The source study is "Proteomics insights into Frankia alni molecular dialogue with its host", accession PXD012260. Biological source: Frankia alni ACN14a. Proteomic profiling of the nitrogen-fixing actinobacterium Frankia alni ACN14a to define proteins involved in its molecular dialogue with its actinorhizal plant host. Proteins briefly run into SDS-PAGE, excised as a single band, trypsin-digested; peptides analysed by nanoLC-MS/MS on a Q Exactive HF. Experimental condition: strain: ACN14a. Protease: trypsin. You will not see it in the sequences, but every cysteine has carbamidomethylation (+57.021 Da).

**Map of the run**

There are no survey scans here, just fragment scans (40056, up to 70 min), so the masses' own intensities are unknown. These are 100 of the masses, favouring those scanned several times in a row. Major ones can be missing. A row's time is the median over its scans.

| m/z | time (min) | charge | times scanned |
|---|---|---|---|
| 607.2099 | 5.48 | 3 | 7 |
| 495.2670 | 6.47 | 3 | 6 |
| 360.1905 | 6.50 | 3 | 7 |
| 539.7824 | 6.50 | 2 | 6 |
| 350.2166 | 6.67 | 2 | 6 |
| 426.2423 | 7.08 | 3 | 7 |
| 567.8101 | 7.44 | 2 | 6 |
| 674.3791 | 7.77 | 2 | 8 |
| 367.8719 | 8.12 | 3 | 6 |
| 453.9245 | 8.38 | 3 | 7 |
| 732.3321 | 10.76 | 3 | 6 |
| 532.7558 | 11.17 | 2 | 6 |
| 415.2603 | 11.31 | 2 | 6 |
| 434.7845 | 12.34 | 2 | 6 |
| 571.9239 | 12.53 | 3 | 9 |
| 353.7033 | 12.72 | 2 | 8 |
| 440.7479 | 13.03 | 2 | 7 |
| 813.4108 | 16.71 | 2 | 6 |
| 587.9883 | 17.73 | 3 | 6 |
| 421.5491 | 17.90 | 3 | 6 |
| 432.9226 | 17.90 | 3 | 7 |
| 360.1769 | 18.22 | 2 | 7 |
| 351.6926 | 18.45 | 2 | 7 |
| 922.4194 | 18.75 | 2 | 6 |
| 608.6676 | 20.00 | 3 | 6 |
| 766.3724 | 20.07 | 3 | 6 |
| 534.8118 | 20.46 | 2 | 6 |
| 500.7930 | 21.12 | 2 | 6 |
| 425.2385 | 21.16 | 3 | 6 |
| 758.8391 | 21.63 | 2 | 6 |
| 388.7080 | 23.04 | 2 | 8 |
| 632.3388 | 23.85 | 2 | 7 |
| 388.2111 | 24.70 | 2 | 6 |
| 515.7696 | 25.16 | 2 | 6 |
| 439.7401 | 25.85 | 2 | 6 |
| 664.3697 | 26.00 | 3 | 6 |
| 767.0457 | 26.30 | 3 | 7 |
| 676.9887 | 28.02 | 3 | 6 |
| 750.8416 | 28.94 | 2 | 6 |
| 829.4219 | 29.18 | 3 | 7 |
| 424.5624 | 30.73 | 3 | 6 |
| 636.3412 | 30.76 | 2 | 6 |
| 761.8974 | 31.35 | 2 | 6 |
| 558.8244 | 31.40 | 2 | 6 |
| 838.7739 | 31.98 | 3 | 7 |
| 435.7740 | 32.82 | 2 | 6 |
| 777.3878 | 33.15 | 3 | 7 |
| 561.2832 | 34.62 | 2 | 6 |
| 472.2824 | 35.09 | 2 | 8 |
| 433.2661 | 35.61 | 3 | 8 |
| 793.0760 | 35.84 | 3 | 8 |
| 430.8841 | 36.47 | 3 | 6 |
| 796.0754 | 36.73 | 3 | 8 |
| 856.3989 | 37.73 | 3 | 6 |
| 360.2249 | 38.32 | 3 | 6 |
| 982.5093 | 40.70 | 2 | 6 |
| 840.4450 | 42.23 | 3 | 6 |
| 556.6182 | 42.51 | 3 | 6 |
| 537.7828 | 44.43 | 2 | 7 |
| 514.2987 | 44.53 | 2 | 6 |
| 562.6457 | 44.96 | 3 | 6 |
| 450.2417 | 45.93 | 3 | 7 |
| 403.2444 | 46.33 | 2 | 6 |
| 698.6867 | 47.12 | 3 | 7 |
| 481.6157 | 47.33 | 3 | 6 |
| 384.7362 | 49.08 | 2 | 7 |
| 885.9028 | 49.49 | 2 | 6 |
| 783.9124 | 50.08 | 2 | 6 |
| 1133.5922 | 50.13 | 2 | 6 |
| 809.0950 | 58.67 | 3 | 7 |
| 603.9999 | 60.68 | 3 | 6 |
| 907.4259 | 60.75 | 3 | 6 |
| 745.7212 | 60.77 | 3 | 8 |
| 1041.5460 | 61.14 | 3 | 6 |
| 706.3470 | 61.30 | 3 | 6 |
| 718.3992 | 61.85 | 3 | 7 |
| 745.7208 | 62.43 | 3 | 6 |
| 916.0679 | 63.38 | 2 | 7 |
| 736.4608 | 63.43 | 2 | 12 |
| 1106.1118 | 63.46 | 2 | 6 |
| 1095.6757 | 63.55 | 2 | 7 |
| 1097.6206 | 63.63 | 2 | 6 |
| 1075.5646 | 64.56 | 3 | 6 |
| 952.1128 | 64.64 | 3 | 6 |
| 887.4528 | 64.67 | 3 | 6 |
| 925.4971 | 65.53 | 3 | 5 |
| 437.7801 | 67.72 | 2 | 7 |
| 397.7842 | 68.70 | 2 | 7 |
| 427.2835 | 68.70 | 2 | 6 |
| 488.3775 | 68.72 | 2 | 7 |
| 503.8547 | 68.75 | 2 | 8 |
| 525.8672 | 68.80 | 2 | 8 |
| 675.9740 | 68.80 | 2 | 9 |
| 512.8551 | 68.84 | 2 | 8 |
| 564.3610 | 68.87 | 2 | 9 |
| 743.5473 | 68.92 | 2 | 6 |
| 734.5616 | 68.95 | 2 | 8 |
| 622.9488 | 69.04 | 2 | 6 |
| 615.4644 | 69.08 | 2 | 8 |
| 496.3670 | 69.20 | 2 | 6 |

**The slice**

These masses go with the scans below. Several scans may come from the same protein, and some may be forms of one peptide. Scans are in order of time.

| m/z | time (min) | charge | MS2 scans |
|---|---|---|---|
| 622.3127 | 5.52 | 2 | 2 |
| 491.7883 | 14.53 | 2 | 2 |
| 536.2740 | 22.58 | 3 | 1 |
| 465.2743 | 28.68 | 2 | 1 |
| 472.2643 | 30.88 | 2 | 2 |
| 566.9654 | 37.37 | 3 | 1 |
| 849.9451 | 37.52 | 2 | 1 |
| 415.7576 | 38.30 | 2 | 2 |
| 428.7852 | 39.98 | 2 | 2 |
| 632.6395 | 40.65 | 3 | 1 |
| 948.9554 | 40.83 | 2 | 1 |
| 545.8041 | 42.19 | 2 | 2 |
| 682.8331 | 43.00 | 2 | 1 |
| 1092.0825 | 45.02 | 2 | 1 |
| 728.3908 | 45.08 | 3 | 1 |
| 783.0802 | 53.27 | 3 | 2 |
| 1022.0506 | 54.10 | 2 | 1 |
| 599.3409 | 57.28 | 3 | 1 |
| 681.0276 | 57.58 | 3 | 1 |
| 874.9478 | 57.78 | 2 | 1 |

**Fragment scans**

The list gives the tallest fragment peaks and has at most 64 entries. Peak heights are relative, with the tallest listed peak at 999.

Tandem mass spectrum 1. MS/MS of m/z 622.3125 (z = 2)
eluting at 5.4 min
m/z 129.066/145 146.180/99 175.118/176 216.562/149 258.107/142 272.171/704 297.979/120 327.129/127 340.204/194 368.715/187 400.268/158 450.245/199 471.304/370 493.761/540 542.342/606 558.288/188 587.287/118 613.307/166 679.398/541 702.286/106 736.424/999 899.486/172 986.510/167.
Top candidate: AGESYGHAAKPR
Chance of being right: 99%
From: Arginine--tRNA ligase (argS, Q0RD93)
Fragment assignments:
129.066  b2
175.118  y1
258.107  b3
272.171  y2
327.129  b4-H2O
340.204  y6²⁺
368.715  y7²⁺
400.268  y3
450.245  y8²⁺
471.304  y4
493.761  y9²⁺
542.342  y5
558.288  y10²⁺
613.307  precursor-H2O²⁺
679.398  y6
702.286  b7
736.424  y7
899.486  y8
986.510  y9

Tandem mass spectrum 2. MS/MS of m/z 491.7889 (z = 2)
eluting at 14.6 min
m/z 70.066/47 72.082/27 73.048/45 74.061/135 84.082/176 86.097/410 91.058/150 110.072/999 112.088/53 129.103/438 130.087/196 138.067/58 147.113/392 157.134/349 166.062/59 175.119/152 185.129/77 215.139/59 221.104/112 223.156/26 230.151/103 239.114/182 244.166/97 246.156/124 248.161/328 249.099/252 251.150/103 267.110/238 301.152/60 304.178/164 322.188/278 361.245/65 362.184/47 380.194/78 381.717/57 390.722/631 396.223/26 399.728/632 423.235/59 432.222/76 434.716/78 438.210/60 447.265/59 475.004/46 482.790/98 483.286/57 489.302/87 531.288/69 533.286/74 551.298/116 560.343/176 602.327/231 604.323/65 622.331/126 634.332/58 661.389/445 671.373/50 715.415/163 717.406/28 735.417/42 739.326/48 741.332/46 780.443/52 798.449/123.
Top candidate: ALHTAGALTK
Chance of being right: 99%
From: Arginine--tRNA ligase (argS, Q0RD93)
Fragment assignments:
74.061  imm T
84.082  imm K-NH3
86.097  imm L/I
110.072  imm H
129.103  y1-H2O
130.087  y1-NH3
147.113  y1
157.134  a2
185.129  b2
215.139  internal LT
221.104  internal HT-H2O
223.156  internal LH-CO
230.151  y2-H2O
239.114  internal HT
248.161  y2
251.150  internal LH
301.152  internal TAGA
304.178  b3-H2O
322.188  b3
361.245  y3
390.722  y8-H2O²⁺
399.728  y8²⁺
423.235  b4
447.265  y9-H2O²⁺
489.302  y5
533.286  b6-H2O
551.298  b6
560.343  y6
604.323  b7-H2O
622.331  b7
661.389  y7
717.406  b8-H2O
735.417  b8
780.443  y8-H2O
798.449  y8
Probable second peptide in the scan: EHIAVGEAR (2+, m/z 491.26): y1 175.119, y2 246.156, b2 267.110, b3 380.194, y4 432.222, y5 531.288, y6 602.327, y7 715.415

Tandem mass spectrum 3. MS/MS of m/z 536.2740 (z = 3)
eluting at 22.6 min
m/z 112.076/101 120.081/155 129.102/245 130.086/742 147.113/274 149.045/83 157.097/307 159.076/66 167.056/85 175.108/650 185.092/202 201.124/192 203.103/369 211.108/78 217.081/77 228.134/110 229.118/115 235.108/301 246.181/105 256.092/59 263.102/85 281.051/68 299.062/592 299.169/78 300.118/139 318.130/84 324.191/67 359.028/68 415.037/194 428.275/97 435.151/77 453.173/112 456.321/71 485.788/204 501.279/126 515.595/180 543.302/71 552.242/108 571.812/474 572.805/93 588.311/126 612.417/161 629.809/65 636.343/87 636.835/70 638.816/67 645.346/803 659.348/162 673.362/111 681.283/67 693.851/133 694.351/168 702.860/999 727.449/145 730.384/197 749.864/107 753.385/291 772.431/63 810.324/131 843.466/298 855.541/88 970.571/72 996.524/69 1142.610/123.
Top candidate: TTDFGDDKDRPLVK
Chance of being right: 99%
From: Arginine--tRNA ligase (argS, Q0RD93)
Fragment assignments:
120.081  imm F
129.102  y1-H2O
130.086  y1-NH3
147.113  y1
175.108  a2
185.092  b2-H2O
203.103  b2
217.081  internal TD
235.108  internal DF-CO
246.181  y2
263.102  internal DF
300.118  b3-H2O
318.130  b3
428.275  y7²⁺
435.151  internal DFGD
456.321  y4
485.788  y8²⁺
543.302  y9²⁺
571.812  y10²⁺
612.417  y5
636.343  y11-H2O²⁺
636.835  y11-NH3²⁺
645.346  y11²⁺
693.851  y12-H2O²⁺
694.351  y12-NH3²⁺
702.860  y12²⁺
727.449  y6
753.385  y13²⁺
855.541  y7
970.571  y8
1142.610  y10

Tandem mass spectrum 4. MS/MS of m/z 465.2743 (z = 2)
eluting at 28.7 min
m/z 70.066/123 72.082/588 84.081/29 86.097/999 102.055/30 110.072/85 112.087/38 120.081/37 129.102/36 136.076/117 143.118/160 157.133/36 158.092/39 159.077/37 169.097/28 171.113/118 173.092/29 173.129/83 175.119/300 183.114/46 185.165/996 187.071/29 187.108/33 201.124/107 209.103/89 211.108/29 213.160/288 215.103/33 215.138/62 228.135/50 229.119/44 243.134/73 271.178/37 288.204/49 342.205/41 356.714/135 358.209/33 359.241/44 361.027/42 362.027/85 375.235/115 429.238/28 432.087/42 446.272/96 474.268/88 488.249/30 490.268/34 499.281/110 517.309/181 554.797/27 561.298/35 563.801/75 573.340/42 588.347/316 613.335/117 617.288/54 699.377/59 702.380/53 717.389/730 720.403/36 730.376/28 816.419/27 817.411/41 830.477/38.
Top candidate: VIEAAASLR
Chance of being right: 99%
From: Arginine--tRNA ligase (argS, Q0RD93)
Fragment assignments:
72.082  imm V
86.097  imm L/I
102.055  imm E
112.087  imm R-NH3
158.092  y1-NH3
159.077  internal AS
173.129  internal SL-CO
175.119  y1
183.114  internal SL-H2O
185.165  a2
201.124  internal SL
213.160  b2
215.138  internal IE-CO
243.134  internal IE
271.178  y2-NH3
288.204  y2
342.205  b3
358.209  y3-NH3
375.235  y3
446.272  y4
517.309  y5
588.347  y6
699.377  y7-H2O
717.389  y7
830.477  y8

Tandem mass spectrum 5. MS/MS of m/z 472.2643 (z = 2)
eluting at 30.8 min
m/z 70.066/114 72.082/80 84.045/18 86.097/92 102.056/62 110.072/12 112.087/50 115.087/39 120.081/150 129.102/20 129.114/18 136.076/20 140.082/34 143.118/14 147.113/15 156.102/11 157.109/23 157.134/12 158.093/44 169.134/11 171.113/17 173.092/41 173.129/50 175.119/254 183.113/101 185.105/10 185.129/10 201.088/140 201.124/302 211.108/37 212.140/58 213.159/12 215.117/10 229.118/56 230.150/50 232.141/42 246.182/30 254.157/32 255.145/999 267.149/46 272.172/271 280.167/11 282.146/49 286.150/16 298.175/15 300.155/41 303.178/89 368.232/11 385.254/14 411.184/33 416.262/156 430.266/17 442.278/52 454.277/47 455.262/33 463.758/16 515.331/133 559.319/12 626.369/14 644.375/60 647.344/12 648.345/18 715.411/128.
Top candidate: EVAEVLAGR
Chance of being right: 99%
From: Arginine--tRNA ligase (argS, Q0RD93)
Fragment assignments:
72.082  imm V
84.045  imm E-H2O
86.097  imm L/I
102.056  a1
112.087  imm R-NH3
129.114  imm R
157.109  y1-H2O
158.093  y1-NH3
175.119  y1
201.124  a2
211.108  b2-H2O
215.117  y2-NH3
229.118  b2
232.141  y2
282.146  b3-H2O
286.150  y3-NH3
300.155  b3
303.178  y3
411.184  b4-H2O
416.262  y4
515.331  y5
644.375  y6
715.411  y7

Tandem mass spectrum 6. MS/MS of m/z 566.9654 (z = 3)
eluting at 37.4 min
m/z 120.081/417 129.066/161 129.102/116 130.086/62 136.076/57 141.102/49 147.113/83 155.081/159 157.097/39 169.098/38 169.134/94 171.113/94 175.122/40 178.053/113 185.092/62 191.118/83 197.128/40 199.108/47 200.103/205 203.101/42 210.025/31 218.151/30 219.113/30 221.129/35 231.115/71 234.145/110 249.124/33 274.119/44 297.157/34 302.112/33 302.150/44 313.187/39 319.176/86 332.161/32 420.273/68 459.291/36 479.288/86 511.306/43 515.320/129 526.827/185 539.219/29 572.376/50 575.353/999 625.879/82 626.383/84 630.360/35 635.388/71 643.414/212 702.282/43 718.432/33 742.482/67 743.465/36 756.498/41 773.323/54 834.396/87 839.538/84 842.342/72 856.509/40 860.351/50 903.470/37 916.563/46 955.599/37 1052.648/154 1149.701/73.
Top candidate: TAGHGDYASPVALQLAK
Chance of being right: 99%
From: Arginine--tRNA ligase (argS, Q0RD93)
Fragment assignments:
129.102  y1-H2O
130.086  y1-NH3
136.076  imm Y
147.113  y1
155.081  b2-H2O
218.151  y2
313.187  internal ALQ
420.273  y8²⁺
459.291  y4
539.219  b6
572.376  y5
626.383  y6-NH3
643.414  y6
702.282  b7
742.482  y7
773.323  b8
839.538  y8
842.342  b9-H2O
860.351  b9
Probable second peptide in the scan: AGAFTTPPAQLKPALSK (3+, m/z 566.66): b2 129.066, b3 200.103, y2 234.145, y5 515.320, y7 756.498, y9 955.599, y10 1052.648, y11 1149.701

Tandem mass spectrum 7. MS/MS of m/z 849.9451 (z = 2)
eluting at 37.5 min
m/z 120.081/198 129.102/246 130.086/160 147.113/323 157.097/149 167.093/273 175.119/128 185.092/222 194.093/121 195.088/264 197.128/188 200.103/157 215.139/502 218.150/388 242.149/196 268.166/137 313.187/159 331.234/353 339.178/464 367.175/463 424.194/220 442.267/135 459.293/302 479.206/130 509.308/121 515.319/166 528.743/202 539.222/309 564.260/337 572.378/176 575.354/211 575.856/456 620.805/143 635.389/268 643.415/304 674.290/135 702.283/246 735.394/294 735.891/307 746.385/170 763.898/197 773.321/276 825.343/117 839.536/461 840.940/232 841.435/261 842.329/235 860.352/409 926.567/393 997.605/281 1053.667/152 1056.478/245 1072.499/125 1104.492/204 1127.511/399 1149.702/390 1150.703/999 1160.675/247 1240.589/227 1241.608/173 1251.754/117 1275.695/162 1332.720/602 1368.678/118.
Same neutral mass as scan 6, in a different charge state and at about the same time. Recurring here: that scan's b8, b9, y1, y2, y4, y5, y6 and y8.
Top candidate: TAGHGDYASPVALQLAK
Chance of being right: 99%
From: Arginine--tRNA ligase (argS, Q0RD93)
Fragment assignments:
129.102  y1-H2O
130.086  y1-NH3
147.113  y1
157.097  internal SP-CO
167.093  internal GH-CO
185.092  internal SP
195.088  internal GH
197.128  internal PV
218.150  y2
242.149  internal LQ
268.166  internal PVA
313.187  internal ALQ
331.234  y3
339.178  a4
367.175  b4
424.194  b5
442.267  y4-NH3
459.293  y4
479.206  b10²⁺
509.308  internal PVALQ
528.743  b11²⁺
539.222  b6
564.260  b12²⁺
572.378  y5
620.805  b13²⁺
643.415  y6
674.290  a7
702.283  b7
735.394  y14²⁺
735.891  y14²⁺ iso1
763.898  y15²⁺
773.321  b8
839.536  y8
840.940  precursor-H2O²⁺
841.435  precursor-NH3²⁺
860.352  b9
926.567  y9
997.605  y10
1056.478  b11
1127.511  b12
1160.675  y11
1240.589  b13
1275.695  y12
1332.720  y13

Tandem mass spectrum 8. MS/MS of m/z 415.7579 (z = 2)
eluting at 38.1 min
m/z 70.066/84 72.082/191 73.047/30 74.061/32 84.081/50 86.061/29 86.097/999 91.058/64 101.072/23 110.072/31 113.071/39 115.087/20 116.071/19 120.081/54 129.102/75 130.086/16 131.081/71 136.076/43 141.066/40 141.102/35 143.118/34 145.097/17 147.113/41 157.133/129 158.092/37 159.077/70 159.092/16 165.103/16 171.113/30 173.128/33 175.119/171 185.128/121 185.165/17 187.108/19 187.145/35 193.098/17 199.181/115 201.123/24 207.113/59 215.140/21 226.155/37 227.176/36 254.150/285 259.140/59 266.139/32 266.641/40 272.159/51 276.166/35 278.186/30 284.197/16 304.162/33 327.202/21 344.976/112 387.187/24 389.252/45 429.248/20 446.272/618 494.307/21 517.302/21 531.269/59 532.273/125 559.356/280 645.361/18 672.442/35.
Top candidate: GTLLGITR
Chance of being right: 85%
Other contenders: something unlisted 15%
Fragment assignments:
74.061  imm T
86.097  imm L/I
131.081  a2
141.066  b2-H2O
143.118  internal LG-CO
158.092  y1-NH3
159.077  b2
171.113  internal LG
175.119  y1
187.145  internal TL-CO
199.181  internal LL-CO
215.140  internal TL
227.176  internal LL
254.150  b3-H2O
259.140  y2-NH3
272.159  b3
276.166  y2
284.197  internal LLG
389.252  y3
429.248  y4-NH3
446.272  y4
559.356  y5
672.442  y6

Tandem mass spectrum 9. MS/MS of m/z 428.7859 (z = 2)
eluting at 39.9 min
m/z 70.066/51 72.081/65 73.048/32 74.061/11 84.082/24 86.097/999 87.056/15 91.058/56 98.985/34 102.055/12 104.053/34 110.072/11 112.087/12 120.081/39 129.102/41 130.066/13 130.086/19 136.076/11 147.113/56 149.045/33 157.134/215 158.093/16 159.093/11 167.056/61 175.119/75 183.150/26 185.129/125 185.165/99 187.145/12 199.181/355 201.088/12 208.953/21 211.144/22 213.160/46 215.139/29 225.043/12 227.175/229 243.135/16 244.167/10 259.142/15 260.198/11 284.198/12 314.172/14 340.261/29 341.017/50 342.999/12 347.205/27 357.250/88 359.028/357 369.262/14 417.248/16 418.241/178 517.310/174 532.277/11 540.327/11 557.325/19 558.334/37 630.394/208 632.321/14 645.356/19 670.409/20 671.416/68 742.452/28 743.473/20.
Top candidate: LLLVAATR
Chance of being right: 65%
Other contenders: LLIVAATR 35%
From: Arginine--tRNA ligase (argS, Q0RD93)
Fragment assignments (first sequence):
72.081  imm V
74.061  imm T
86.097  imm L/I
112.087  imm R-NH3
158.093  y1-NH3
175.119  y1
185.165  internal LV-CO
199.181  a2
213.160  internal LV
227.175  b2
259.142  y2-NH3
284.198  internal LVA
340.261  b3
347.205  y3
418.241  y4
517.310  y5
630.394  y6
743.473  y7

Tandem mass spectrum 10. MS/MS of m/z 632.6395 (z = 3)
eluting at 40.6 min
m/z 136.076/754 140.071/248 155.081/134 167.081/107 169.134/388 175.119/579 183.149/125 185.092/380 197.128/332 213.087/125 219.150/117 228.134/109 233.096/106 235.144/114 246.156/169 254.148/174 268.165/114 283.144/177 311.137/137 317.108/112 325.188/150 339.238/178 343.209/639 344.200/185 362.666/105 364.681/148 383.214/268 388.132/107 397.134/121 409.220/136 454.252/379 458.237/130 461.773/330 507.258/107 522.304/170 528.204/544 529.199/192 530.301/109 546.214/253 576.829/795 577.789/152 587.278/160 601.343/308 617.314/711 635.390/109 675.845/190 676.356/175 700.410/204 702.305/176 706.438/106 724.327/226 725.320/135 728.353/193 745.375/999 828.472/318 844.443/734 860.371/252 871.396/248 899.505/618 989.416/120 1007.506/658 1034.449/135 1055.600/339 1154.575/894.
Top candidate: QTSDNPVFYVQYAHAR
Chance of being right: 99%
From: Arginine--tRNA ligase (argS, Q0RD93)
Fragment assignments:
136.076  imm Y
169.134  internal PV-CO
175.119  y1
197.128  internal PV
213.087  b2-NH3
228.134  internal VQ
246.156  y2
283.144  internal FY-CO
311.137  internal FY
317.108  internal SDN
364.681  y6-NH3²⁺
383.214  y3
454.252  y4
458.237  internal NPVF
507.258  internal PVFY
528.204  b5-H2O
546.214  b5
577.789  y9²⁺
617.314  y5
675.845  y11²⁺
724.327  b7-H2O
728.353  y6-NH3
745.375  y6
844.443  y7
871.396  b8-H2O
1007.506  y8
1034.449  b9-H2O
1154.575  y9

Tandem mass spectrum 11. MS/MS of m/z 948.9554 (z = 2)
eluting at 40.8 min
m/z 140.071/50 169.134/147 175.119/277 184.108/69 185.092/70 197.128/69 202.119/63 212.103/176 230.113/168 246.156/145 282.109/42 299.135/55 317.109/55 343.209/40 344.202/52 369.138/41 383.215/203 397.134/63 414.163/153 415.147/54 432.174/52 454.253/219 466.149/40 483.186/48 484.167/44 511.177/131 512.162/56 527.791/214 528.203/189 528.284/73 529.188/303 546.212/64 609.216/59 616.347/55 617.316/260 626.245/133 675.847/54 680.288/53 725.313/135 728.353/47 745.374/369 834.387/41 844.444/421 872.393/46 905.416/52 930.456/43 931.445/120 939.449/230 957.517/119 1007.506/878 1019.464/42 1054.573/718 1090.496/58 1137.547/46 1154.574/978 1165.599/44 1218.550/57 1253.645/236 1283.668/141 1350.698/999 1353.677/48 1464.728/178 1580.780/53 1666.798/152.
Top candidate: QTSDNPVFYVQYAHAR picked at isotope +1
Chance of being right: 99%
From: Arginine--tRNA ligase (argS, Q0RD93)
Fragment assignments:
169.134  internal PV-CO
175.119  y1
197.128  internal PV
202.119  a2
212.103  b2-H2O
230.113  b2
246.156  y2
299.135  b3-H2O
317.109  internal SDN
383.215  y3
414.163  b4-H2O
415.147  b4-NH3
432.174  b4
454.253  y4
528.203  b5-H2O
529.188  b5-NH3
546.212  b5
617.316  y5
626.245  b6-NH3
675.847  y11²⁺
725.313  b7-NH3
728.353  y6-NH3
745.374  y6
844.444  y7
939.449  precursor-H2O²⁺
1007.506  y8
1137.547  y9-NH3
1154.574  y9
1253.645  y10
1350.698  y11
1464.728  y12
1666.798  y14

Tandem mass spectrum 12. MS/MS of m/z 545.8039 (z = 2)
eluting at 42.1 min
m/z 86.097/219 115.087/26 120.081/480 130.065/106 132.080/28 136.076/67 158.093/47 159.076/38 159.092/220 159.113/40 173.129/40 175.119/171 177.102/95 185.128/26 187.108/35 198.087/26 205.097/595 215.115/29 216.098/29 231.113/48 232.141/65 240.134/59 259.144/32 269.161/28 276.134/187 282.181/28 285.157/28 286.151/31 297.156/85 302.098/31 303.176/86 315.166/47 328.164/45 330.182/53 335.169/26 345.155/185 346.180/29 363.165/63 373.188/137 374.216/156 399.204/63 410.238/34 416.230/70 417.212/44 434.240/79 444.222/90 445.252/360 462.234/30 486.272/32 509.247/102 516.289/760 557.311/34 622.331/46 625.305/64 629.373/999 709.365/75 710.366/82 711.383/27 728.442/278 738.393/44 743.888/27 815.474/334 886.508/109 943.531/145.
Top candidate: FGASVLAAAAGR
Chance of being right: 99%
From: Arginine--tRNA ligase (argS, Q0RD93)
Fragment assignments:
86.097  imm L/I
120.081  imm F
158.093  y1-NH3
159.076  internal AS
159.113  internal SV-CO
175.119  y1
177.102  a2
185.128  internal LA
187.108  internal SV
198.087  internal GAS-H2O
205.097  b2
215.115  y2-NH3
216.098  internal GAS
232.141  y2
276.134  b3
285.157  internal AAAA
286.151  y3-NH3
303.176  y3
315.166  internal GASV
335.169  a4
345.155  b4-H2O
363.165  b4
374.216  y4
434.240  a5
444.222  b5-H2O
445.252  y5
462.234  b5
516.289  y6
557.311  b6-H2O
629.373  y7
728.442  y8
815.474  y9
886.508  y10
943.531  y11
Probable second peptide in the scan: NQRPELWSLYNGR (3+, m/z 544.95): y4 509.247, y5 622.331, b5 625.305, y6 709.365, b6 738.393

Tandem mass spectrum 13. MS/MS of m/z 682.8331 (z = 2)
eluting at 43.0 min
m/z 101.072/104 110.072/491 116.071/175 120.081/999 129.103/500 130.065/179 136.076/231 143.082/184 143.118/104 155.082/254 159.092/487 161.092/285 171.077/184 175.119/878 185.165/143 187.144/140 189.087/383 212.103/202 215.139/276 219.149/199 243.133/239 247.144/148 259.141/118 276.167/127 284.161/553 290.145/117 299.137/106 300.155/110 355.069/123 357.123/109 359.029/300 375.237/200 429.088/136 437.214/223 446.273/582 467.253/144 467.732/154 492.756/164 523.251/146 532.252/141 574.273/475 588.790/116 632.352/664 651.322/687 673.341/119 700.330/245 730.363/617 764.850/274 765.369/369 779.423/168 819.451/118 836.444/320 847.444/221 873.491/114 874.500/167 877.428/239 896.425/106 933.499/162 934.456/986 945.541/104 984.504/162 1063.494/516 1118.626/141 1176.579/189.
Top candidate: STLEGFGVHFDR
Chance of being right: 99%
From: Arginine--tRNA ligase (argS, Q0RD93)
Fragment assignments:
110.072  imm H
120.081  imm F
161.092  a2
171.077  b2-H2O
175.119  y1
187.144  internal TL-CO
189.087  b2
215.139  internal TL
243.133  internal LE
284.161  b3-H2O
290.145  y2
300.155  internal LEG
437.214  y3
467.732  y8²⁺
523.251  y9-H2O²⁺
532.252  y9²⁺
574.273  y4
588.790  y10²⁺
673.341  y5
730.363  y6
877.428  y7
934.456  y8
1063.494  y9
1176.579  y10

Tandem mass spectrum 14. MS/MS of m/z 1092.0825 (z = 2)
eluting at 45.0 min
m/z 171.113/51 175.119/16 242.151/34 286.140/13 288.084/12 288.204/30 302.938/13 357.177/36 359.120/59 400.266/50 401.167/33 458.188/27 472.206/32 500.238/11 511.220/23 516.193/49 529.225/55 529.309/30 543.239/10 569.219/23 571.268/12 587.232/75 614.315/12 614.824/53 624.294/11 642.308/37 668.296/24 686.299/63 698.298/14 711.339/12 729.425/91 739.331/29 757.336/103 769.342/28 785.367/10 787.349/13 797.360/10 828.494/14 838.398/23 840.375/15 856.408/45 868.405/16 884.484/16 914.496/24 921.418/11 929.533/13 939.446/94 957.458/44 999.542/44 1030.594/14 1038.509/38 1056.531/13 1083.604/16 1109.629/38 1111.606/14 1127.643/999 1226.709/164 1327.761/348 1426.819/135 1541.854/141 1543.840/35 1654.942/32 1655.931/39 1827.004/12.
Top candidate: AVADGDLDVTVPTTVTVERPK
Chance of being right: 99%
From: Arginine--tRNA ligase (argS, Q0RD93)
Fragment assignments:
171.113  b2
242.151  b3
286.140  internal VAD
288.084  internal DGD
357.177  b4
359.120  internal ADGD
400.266  y3
401.167  internal DGDL
511.220  b6-H2O
529.225  b6
529.309  y4
614.315  a7
624.294  b7-H2O
642.308  b7
729.425  y6
739.331  b8-H2O
757.336  b8
828.494  y7
838.398  b9-H2O
856.408  b9
929.533  y8
939.446  b10-H2O
957.458  b10
1030.594  y9
1038.509  b11-H2O
1056.531  b11
1109.629  y10-H2O
1127.643  y10
1226.709  y11
1327.761  y12
1426.819  y13
1541.854  y14
1654.942  y15
1655.931  y15 iso1
1827.004  y17

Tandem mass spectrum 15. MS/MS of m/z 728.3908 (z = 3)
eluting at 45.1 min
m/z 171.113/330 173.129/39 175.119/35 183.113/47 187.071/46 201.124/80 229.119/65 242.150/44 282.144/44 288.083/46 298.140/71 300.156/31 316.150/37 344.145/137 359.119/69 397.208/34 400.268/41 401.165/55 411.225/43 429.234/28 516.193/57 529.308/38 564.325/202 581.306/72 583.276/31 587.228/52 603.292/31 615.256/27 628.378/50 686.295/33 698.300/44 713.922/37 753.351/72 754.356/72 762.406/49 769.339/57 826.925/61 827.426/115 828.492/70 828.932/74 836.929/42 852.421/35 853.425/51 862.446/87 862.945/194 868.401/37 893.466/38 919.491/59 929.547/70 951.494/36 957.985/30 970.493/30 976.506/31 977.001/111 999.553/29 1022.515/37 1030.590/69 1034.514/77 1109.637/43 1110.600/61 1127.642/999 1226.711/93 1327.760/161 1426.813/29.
The same neutral mass as scan 14, in a different charge state and at about the same time. Recurring here: scan 14's y3, y4, y7, y8, y9, y10, y11 and y12.
Top candidate: AVADGDLDVTVPTTVTVERPK
Chance of being right: 99%
From: Arginine--tRNA ligase (argS, Q0RD93)
Fragment assignments:
171.113  b2
173.129  internal VT-CO
183.113  internal VT-H2O
187.071  internal AD
201.124  internal VT
229.119  internal DL
242.150  b3
282.144  internal PTT-H2O
288.083  internal DGD
298.140  internal DVT-H2O
300.156  internal PTT
316.150  internal DVT
344.145  internal DLD
359.119  internal ADGD
400.268  y3
401.165  internal DGDL
429.234  internal LDVT
529.308  y4
564.325  y10²⁺
628.378  y5
713.922  y13²⁺
828.492  y7
929.547  y8
970.493  b19²⁺
1030.590  y9
1109.637  y10-H2O
1127.642  y10
1226.711  y11
1327.760  y12

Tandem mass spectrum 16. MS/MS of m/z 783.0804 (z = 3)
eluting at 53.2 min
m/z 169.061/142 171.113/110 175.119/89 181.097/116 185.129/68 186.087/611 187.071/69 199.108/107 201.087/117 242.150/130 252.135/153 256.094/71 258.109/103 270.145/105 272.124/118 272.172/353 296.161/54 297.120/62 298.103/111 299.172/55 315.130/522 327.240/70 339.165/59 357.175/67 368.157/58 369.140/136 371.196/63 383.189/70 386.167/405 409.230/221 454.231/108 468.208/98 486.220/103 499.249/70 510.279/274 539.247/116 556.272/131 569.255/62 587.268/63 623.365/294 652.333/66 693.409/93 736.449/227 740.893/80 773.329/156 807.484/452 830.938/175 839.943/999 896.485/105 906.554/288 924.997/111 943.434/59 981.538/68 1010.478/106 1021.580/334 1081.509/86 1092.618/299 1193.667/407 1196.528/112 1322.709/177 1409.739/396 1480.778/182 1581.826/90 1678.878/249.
Top candidate: NAEALGLPTASETADVALLTHPR
Chance of being right: 99%
From: Arginine--tRNA ligase (argS, Q0RD93)
Fragment assignments:
169.061  b2-NH3
171.113  internal LG
175.119  y1
181.097  internal PT-H2O
185.129  internal AL
186.087  b2
187.071  internal AD
199.108  internal PT
201.087  internal AE
242.150  internal ALG
252.135  internal PTA-H2O
270.145  internal PTA
272.124  internal AEA
272.172  y2
297.120  b3-H2O
298.103  b3-NH3
315.130  b3
357.175  internal PTAS
368.157  b4-H2O
369.140  b4-NH3
371.196  internal EALG
386.167  b4
409.230  y3
486.220  internal PTASE
499.249  b5
510.279  y4
539.247  b6-NH3
556.272  b6
587.268  internal PTASET
623.365  y5
652.333  b7-NH3
736.449  y6
740.893  y14²⁺
807.484  y7
830.938  y16-H2O²⁺
839.943  y16²⁺
896.485  y17²⁺
906.554  y8
924.997  y18²⁺
981.538  y19²⁺
1021.580  y9
1092.618  y10
1193.667  y11
1322.709  y12
1409.739  y13
1480.778  y14
1581.826  y15
1678.878  y16

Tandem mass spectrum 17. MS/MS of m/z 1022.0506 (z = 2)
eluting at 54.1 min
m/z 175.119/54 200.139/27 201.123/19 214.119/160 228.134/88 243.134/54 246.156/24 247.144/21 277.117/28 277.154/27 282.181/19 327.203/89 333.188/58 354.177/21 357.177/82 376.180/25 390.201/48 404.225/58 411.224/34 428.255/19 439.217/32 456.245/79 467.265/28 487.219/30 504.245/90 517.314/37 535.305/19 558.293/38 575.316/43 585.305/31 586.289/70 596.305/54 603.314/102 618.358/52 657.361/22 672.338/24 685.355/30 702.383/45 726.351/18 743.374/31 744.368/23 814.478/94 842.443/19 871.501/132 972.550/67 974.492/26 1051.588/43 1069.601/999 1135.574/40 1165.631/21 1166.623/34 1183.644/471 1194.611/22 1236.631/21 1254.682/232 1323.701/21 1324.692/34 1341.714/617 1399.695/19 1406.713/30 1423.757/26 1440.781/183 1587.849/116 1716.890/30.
Top candidate: VNLEFVSANPTGPVTLASAR
Chance of being right: 99%
From: Arginine--tRNA ligase (argS, Q0RD93)
Fragment assignments:
175.119  y1
200.139  internal NL-CO
201.123  internal VT
214.119  b2
228.134  internal NL
243.134  internal LE
246.156  y2
247.144  internal FV
277.117  internal EF
327.203  b3
333.188  y3
357.177  internal NLE
390.201  internal LEF
404.225  y4
439.217  b4-NH3
456.245  b4
504.245  internal NLEF
517.314  y5
535.305  y11²⁺
575.316  a5
585.305  b5-H2O
586.289  b5-NH3
603.314  b5
618.358  y6
685.355  b6-NH3
702.383  b6
814.478  y8
842.443  b8-H2O
871.501  y9
972.550  y10
974.492  b9
1051.588  y11-H2O
1069.601  y11
1165.631  y12-H2O
1166.623  y12-NH3
1183.644  y12
1254.682  y13
1323.701  y14-H2O
1324.692  y14-NH3
1341.714  y14
1423.757  y15-NH3
1440.781  y15
1587.849  y16
1716.890  y17

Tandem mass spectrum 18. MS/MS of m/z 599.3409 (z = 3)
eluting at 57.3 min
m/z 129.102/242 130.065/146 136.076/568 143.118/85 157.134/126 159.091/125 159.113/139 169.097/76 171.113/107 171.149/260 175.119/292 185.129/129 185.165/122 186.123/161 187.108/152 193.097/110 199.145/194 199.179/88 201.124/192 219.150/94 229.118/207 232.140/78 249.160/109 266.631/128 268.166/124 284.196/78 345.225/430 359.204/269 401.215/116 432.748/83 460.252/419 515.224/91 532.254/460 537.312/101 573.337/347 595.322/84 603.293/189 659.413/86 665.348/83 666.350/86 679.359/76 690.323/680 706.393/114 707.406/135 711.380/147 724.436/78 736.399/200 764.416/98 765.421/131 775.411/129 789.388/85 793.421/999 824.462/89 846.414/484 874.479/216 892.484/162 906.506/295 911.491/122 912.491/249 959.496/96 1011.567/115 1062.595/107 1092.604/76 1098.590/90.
Top candidate: VVLANGLGLLGVSAPERM
Chance of being right: 90%
From: Arginine--tRNA ligase (argS, Q0RD93)
Fragment assignments:
171.149  a2
199.145  b2
266.631  y4²⁺
284.196  internal VLA
515.224  y4-NH3
532.254  y4
603.293  y5
690.323  y6
707.406  b8-NH3
724.436  b8
789.388  y7
846.414  y8
959.496  y9

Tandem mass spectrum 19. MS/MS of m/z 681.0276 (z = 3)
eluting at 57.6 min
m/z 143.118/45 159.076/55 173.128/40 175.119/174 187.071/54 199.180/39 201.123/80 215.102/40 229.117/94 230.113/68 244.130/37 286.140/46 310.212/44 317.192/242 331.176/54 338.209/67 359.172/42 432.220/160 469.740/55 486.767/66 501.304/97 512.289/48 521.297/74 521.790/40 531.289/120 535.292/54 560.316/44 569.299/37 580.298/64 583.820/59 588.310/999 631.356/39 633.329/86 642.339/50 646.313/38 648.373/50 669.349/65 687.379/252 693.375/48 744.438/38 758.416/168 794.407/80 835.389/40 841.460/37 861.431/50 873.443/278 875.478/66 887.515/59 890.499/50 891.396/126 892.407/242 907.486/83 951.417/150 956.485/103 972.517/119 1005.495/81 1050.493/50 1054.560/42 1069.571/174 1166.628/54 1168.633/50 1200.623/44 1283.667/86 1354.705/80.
Top candidate: AGTFLTLHDLVDAVGVDAAR
Chance of being right: 99%
From: Arginine--tRNA ligase (argS, Q0RD93)
Fragment assignments:
159.076  internal GT
175.119  y1
187.071  internal DA
201.123  internal DL-CO
215.102  internal VD
229.117  internal DL
230.113  b3
286.140  internal VDA
317.192  y3
359.172  b4-H2O
432.220  y4
469.740  b9-H2O²⁺
531.289  y5
535.292  b10²⁺
588.310  y6
633.329  b12-H2O²⁺
642.339  b12²⁺
669.349  y13²⁺
687.379  y7
758.416  y8
841.460  b8
873.443  y9
956.485  b9
972.517  y10
1069.571  b10
1168.633  b11
1200.623  y12
1283.667  b12
1354.705  b13

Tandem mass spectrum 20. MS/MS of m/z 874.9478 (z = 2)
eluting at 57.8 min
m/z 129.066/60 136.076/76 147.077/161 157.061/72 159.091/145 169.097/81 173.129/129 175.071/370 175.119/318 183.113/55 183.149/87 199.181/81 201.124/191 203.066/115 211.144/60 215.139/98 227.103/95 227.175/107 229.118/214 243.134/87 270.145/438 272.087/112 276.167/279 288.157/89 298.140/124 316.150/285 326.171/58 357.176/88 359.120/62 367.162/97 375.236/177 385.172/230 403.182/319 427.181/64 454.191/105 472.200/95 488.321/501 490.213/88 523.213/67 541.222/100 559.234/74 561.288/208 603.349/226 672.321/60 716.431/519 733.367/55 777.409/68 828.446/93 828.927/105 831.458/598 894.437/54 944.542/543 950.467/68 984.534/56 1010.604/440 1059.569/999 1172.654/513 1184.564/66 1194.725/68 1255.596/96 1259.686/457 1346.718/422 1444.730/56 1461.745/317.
Top candidate: SSLDSSLDLDLDLVTR
Chance of being right: 99%
From: Arginine--tRNA ligase (argS, Q0RD93)
Fragment assignments:
147.077  a2
157.061  b2-H2O
173.129  internal SL-CO
175.071  b2
175.119  y1
183.113  internal SL-H2O
201.124  internal SL
203.066  internal DS
229.118  internal LD
270.145  b3-H2O
276.167  y2
288.157  b3
298.140  internal SLD-H2O
316.150  internal SLD
375.236  y3
385.172  b4-H2O
403.182  b4
472.200  b5-H2O
488.321  y4
490.213  b5
559.234  b6-H2O
603.349  y5
672.321  b7-H2O
716.431  y6
831.458  y7
944.542  y8
1059.569  y9
1172.654  y10
1259.686  y11
1346.718  y12
1444.730  y13-NH3
1461.745  y13

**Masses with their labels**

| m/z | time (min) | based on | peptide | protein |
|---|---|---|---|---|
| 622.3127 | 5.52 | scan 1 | AGESYGHAAKPR | argS |
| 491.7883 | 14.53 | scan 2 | ALHTAGALTK | argS |
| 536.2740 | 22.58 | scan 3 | TTDFGDDKDRPLVK | argS |
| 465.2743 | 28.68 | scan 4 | VIEAAASLR | argS |
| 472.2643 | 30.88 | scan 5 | EVAEVLAGR | argS |
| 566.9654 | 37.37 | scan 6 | TAGHGDYASPVALQLAK | argS |
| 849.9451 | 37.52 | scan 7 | TAGHGDYASPVALQLAK | argS |
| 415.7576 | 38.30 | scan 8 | GTLLGITR | - |
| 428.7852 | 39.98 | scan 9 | LLLVAATR (I or L uncertain) | argS |
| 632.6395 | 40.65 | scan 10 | QTSDNPVFYVQYAHAR | argS |
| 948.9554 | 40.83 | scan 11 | QTSDNPVFYVQYAHAR picked at isotope +1 | argS |
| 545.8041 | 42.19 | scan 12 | FGASVLAAAAGR | argS |
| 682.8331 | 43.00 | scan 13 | STLEGFGVHFDR | argS |
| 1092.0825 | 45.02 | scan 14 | AVADGDLDVTVPTTVTVERPK | argS |
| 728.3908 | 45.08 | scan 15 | AVADGDLDVTVPTTVTVERPK | argS |
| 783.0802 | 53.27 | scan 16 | NAEALGLPTASETADVALLTHPR | argS |
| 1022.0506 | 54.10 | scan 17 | VNLEFVSANPTGPVTLASAR | argS |
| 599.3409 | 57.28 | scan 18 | VVLANGLGLLGVSAPERM | argS |
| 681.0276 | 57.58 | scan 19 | AGTFLTLHDLVDAVGVDAAR | argS |
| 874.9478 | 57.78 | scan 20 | SSLDSSLDLDLDLVTR | argS |

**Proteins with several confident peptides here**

- Scans 1, 2, 3, 4, 5, 6, 7, 9, 10, 11, 12, 13, 14, 15, 16, 17, 18, 19 and 20: 16 peptides of Arginine--tRNA ligase (argS, Q0RD93). These scans cover residues 17-54, 62-70, 107-118, 122-141, 176-187, 239-250, 256-265, 287-300, 379-398, 404-435, 442-464, 478-486 and 527-552 of its 552 residues.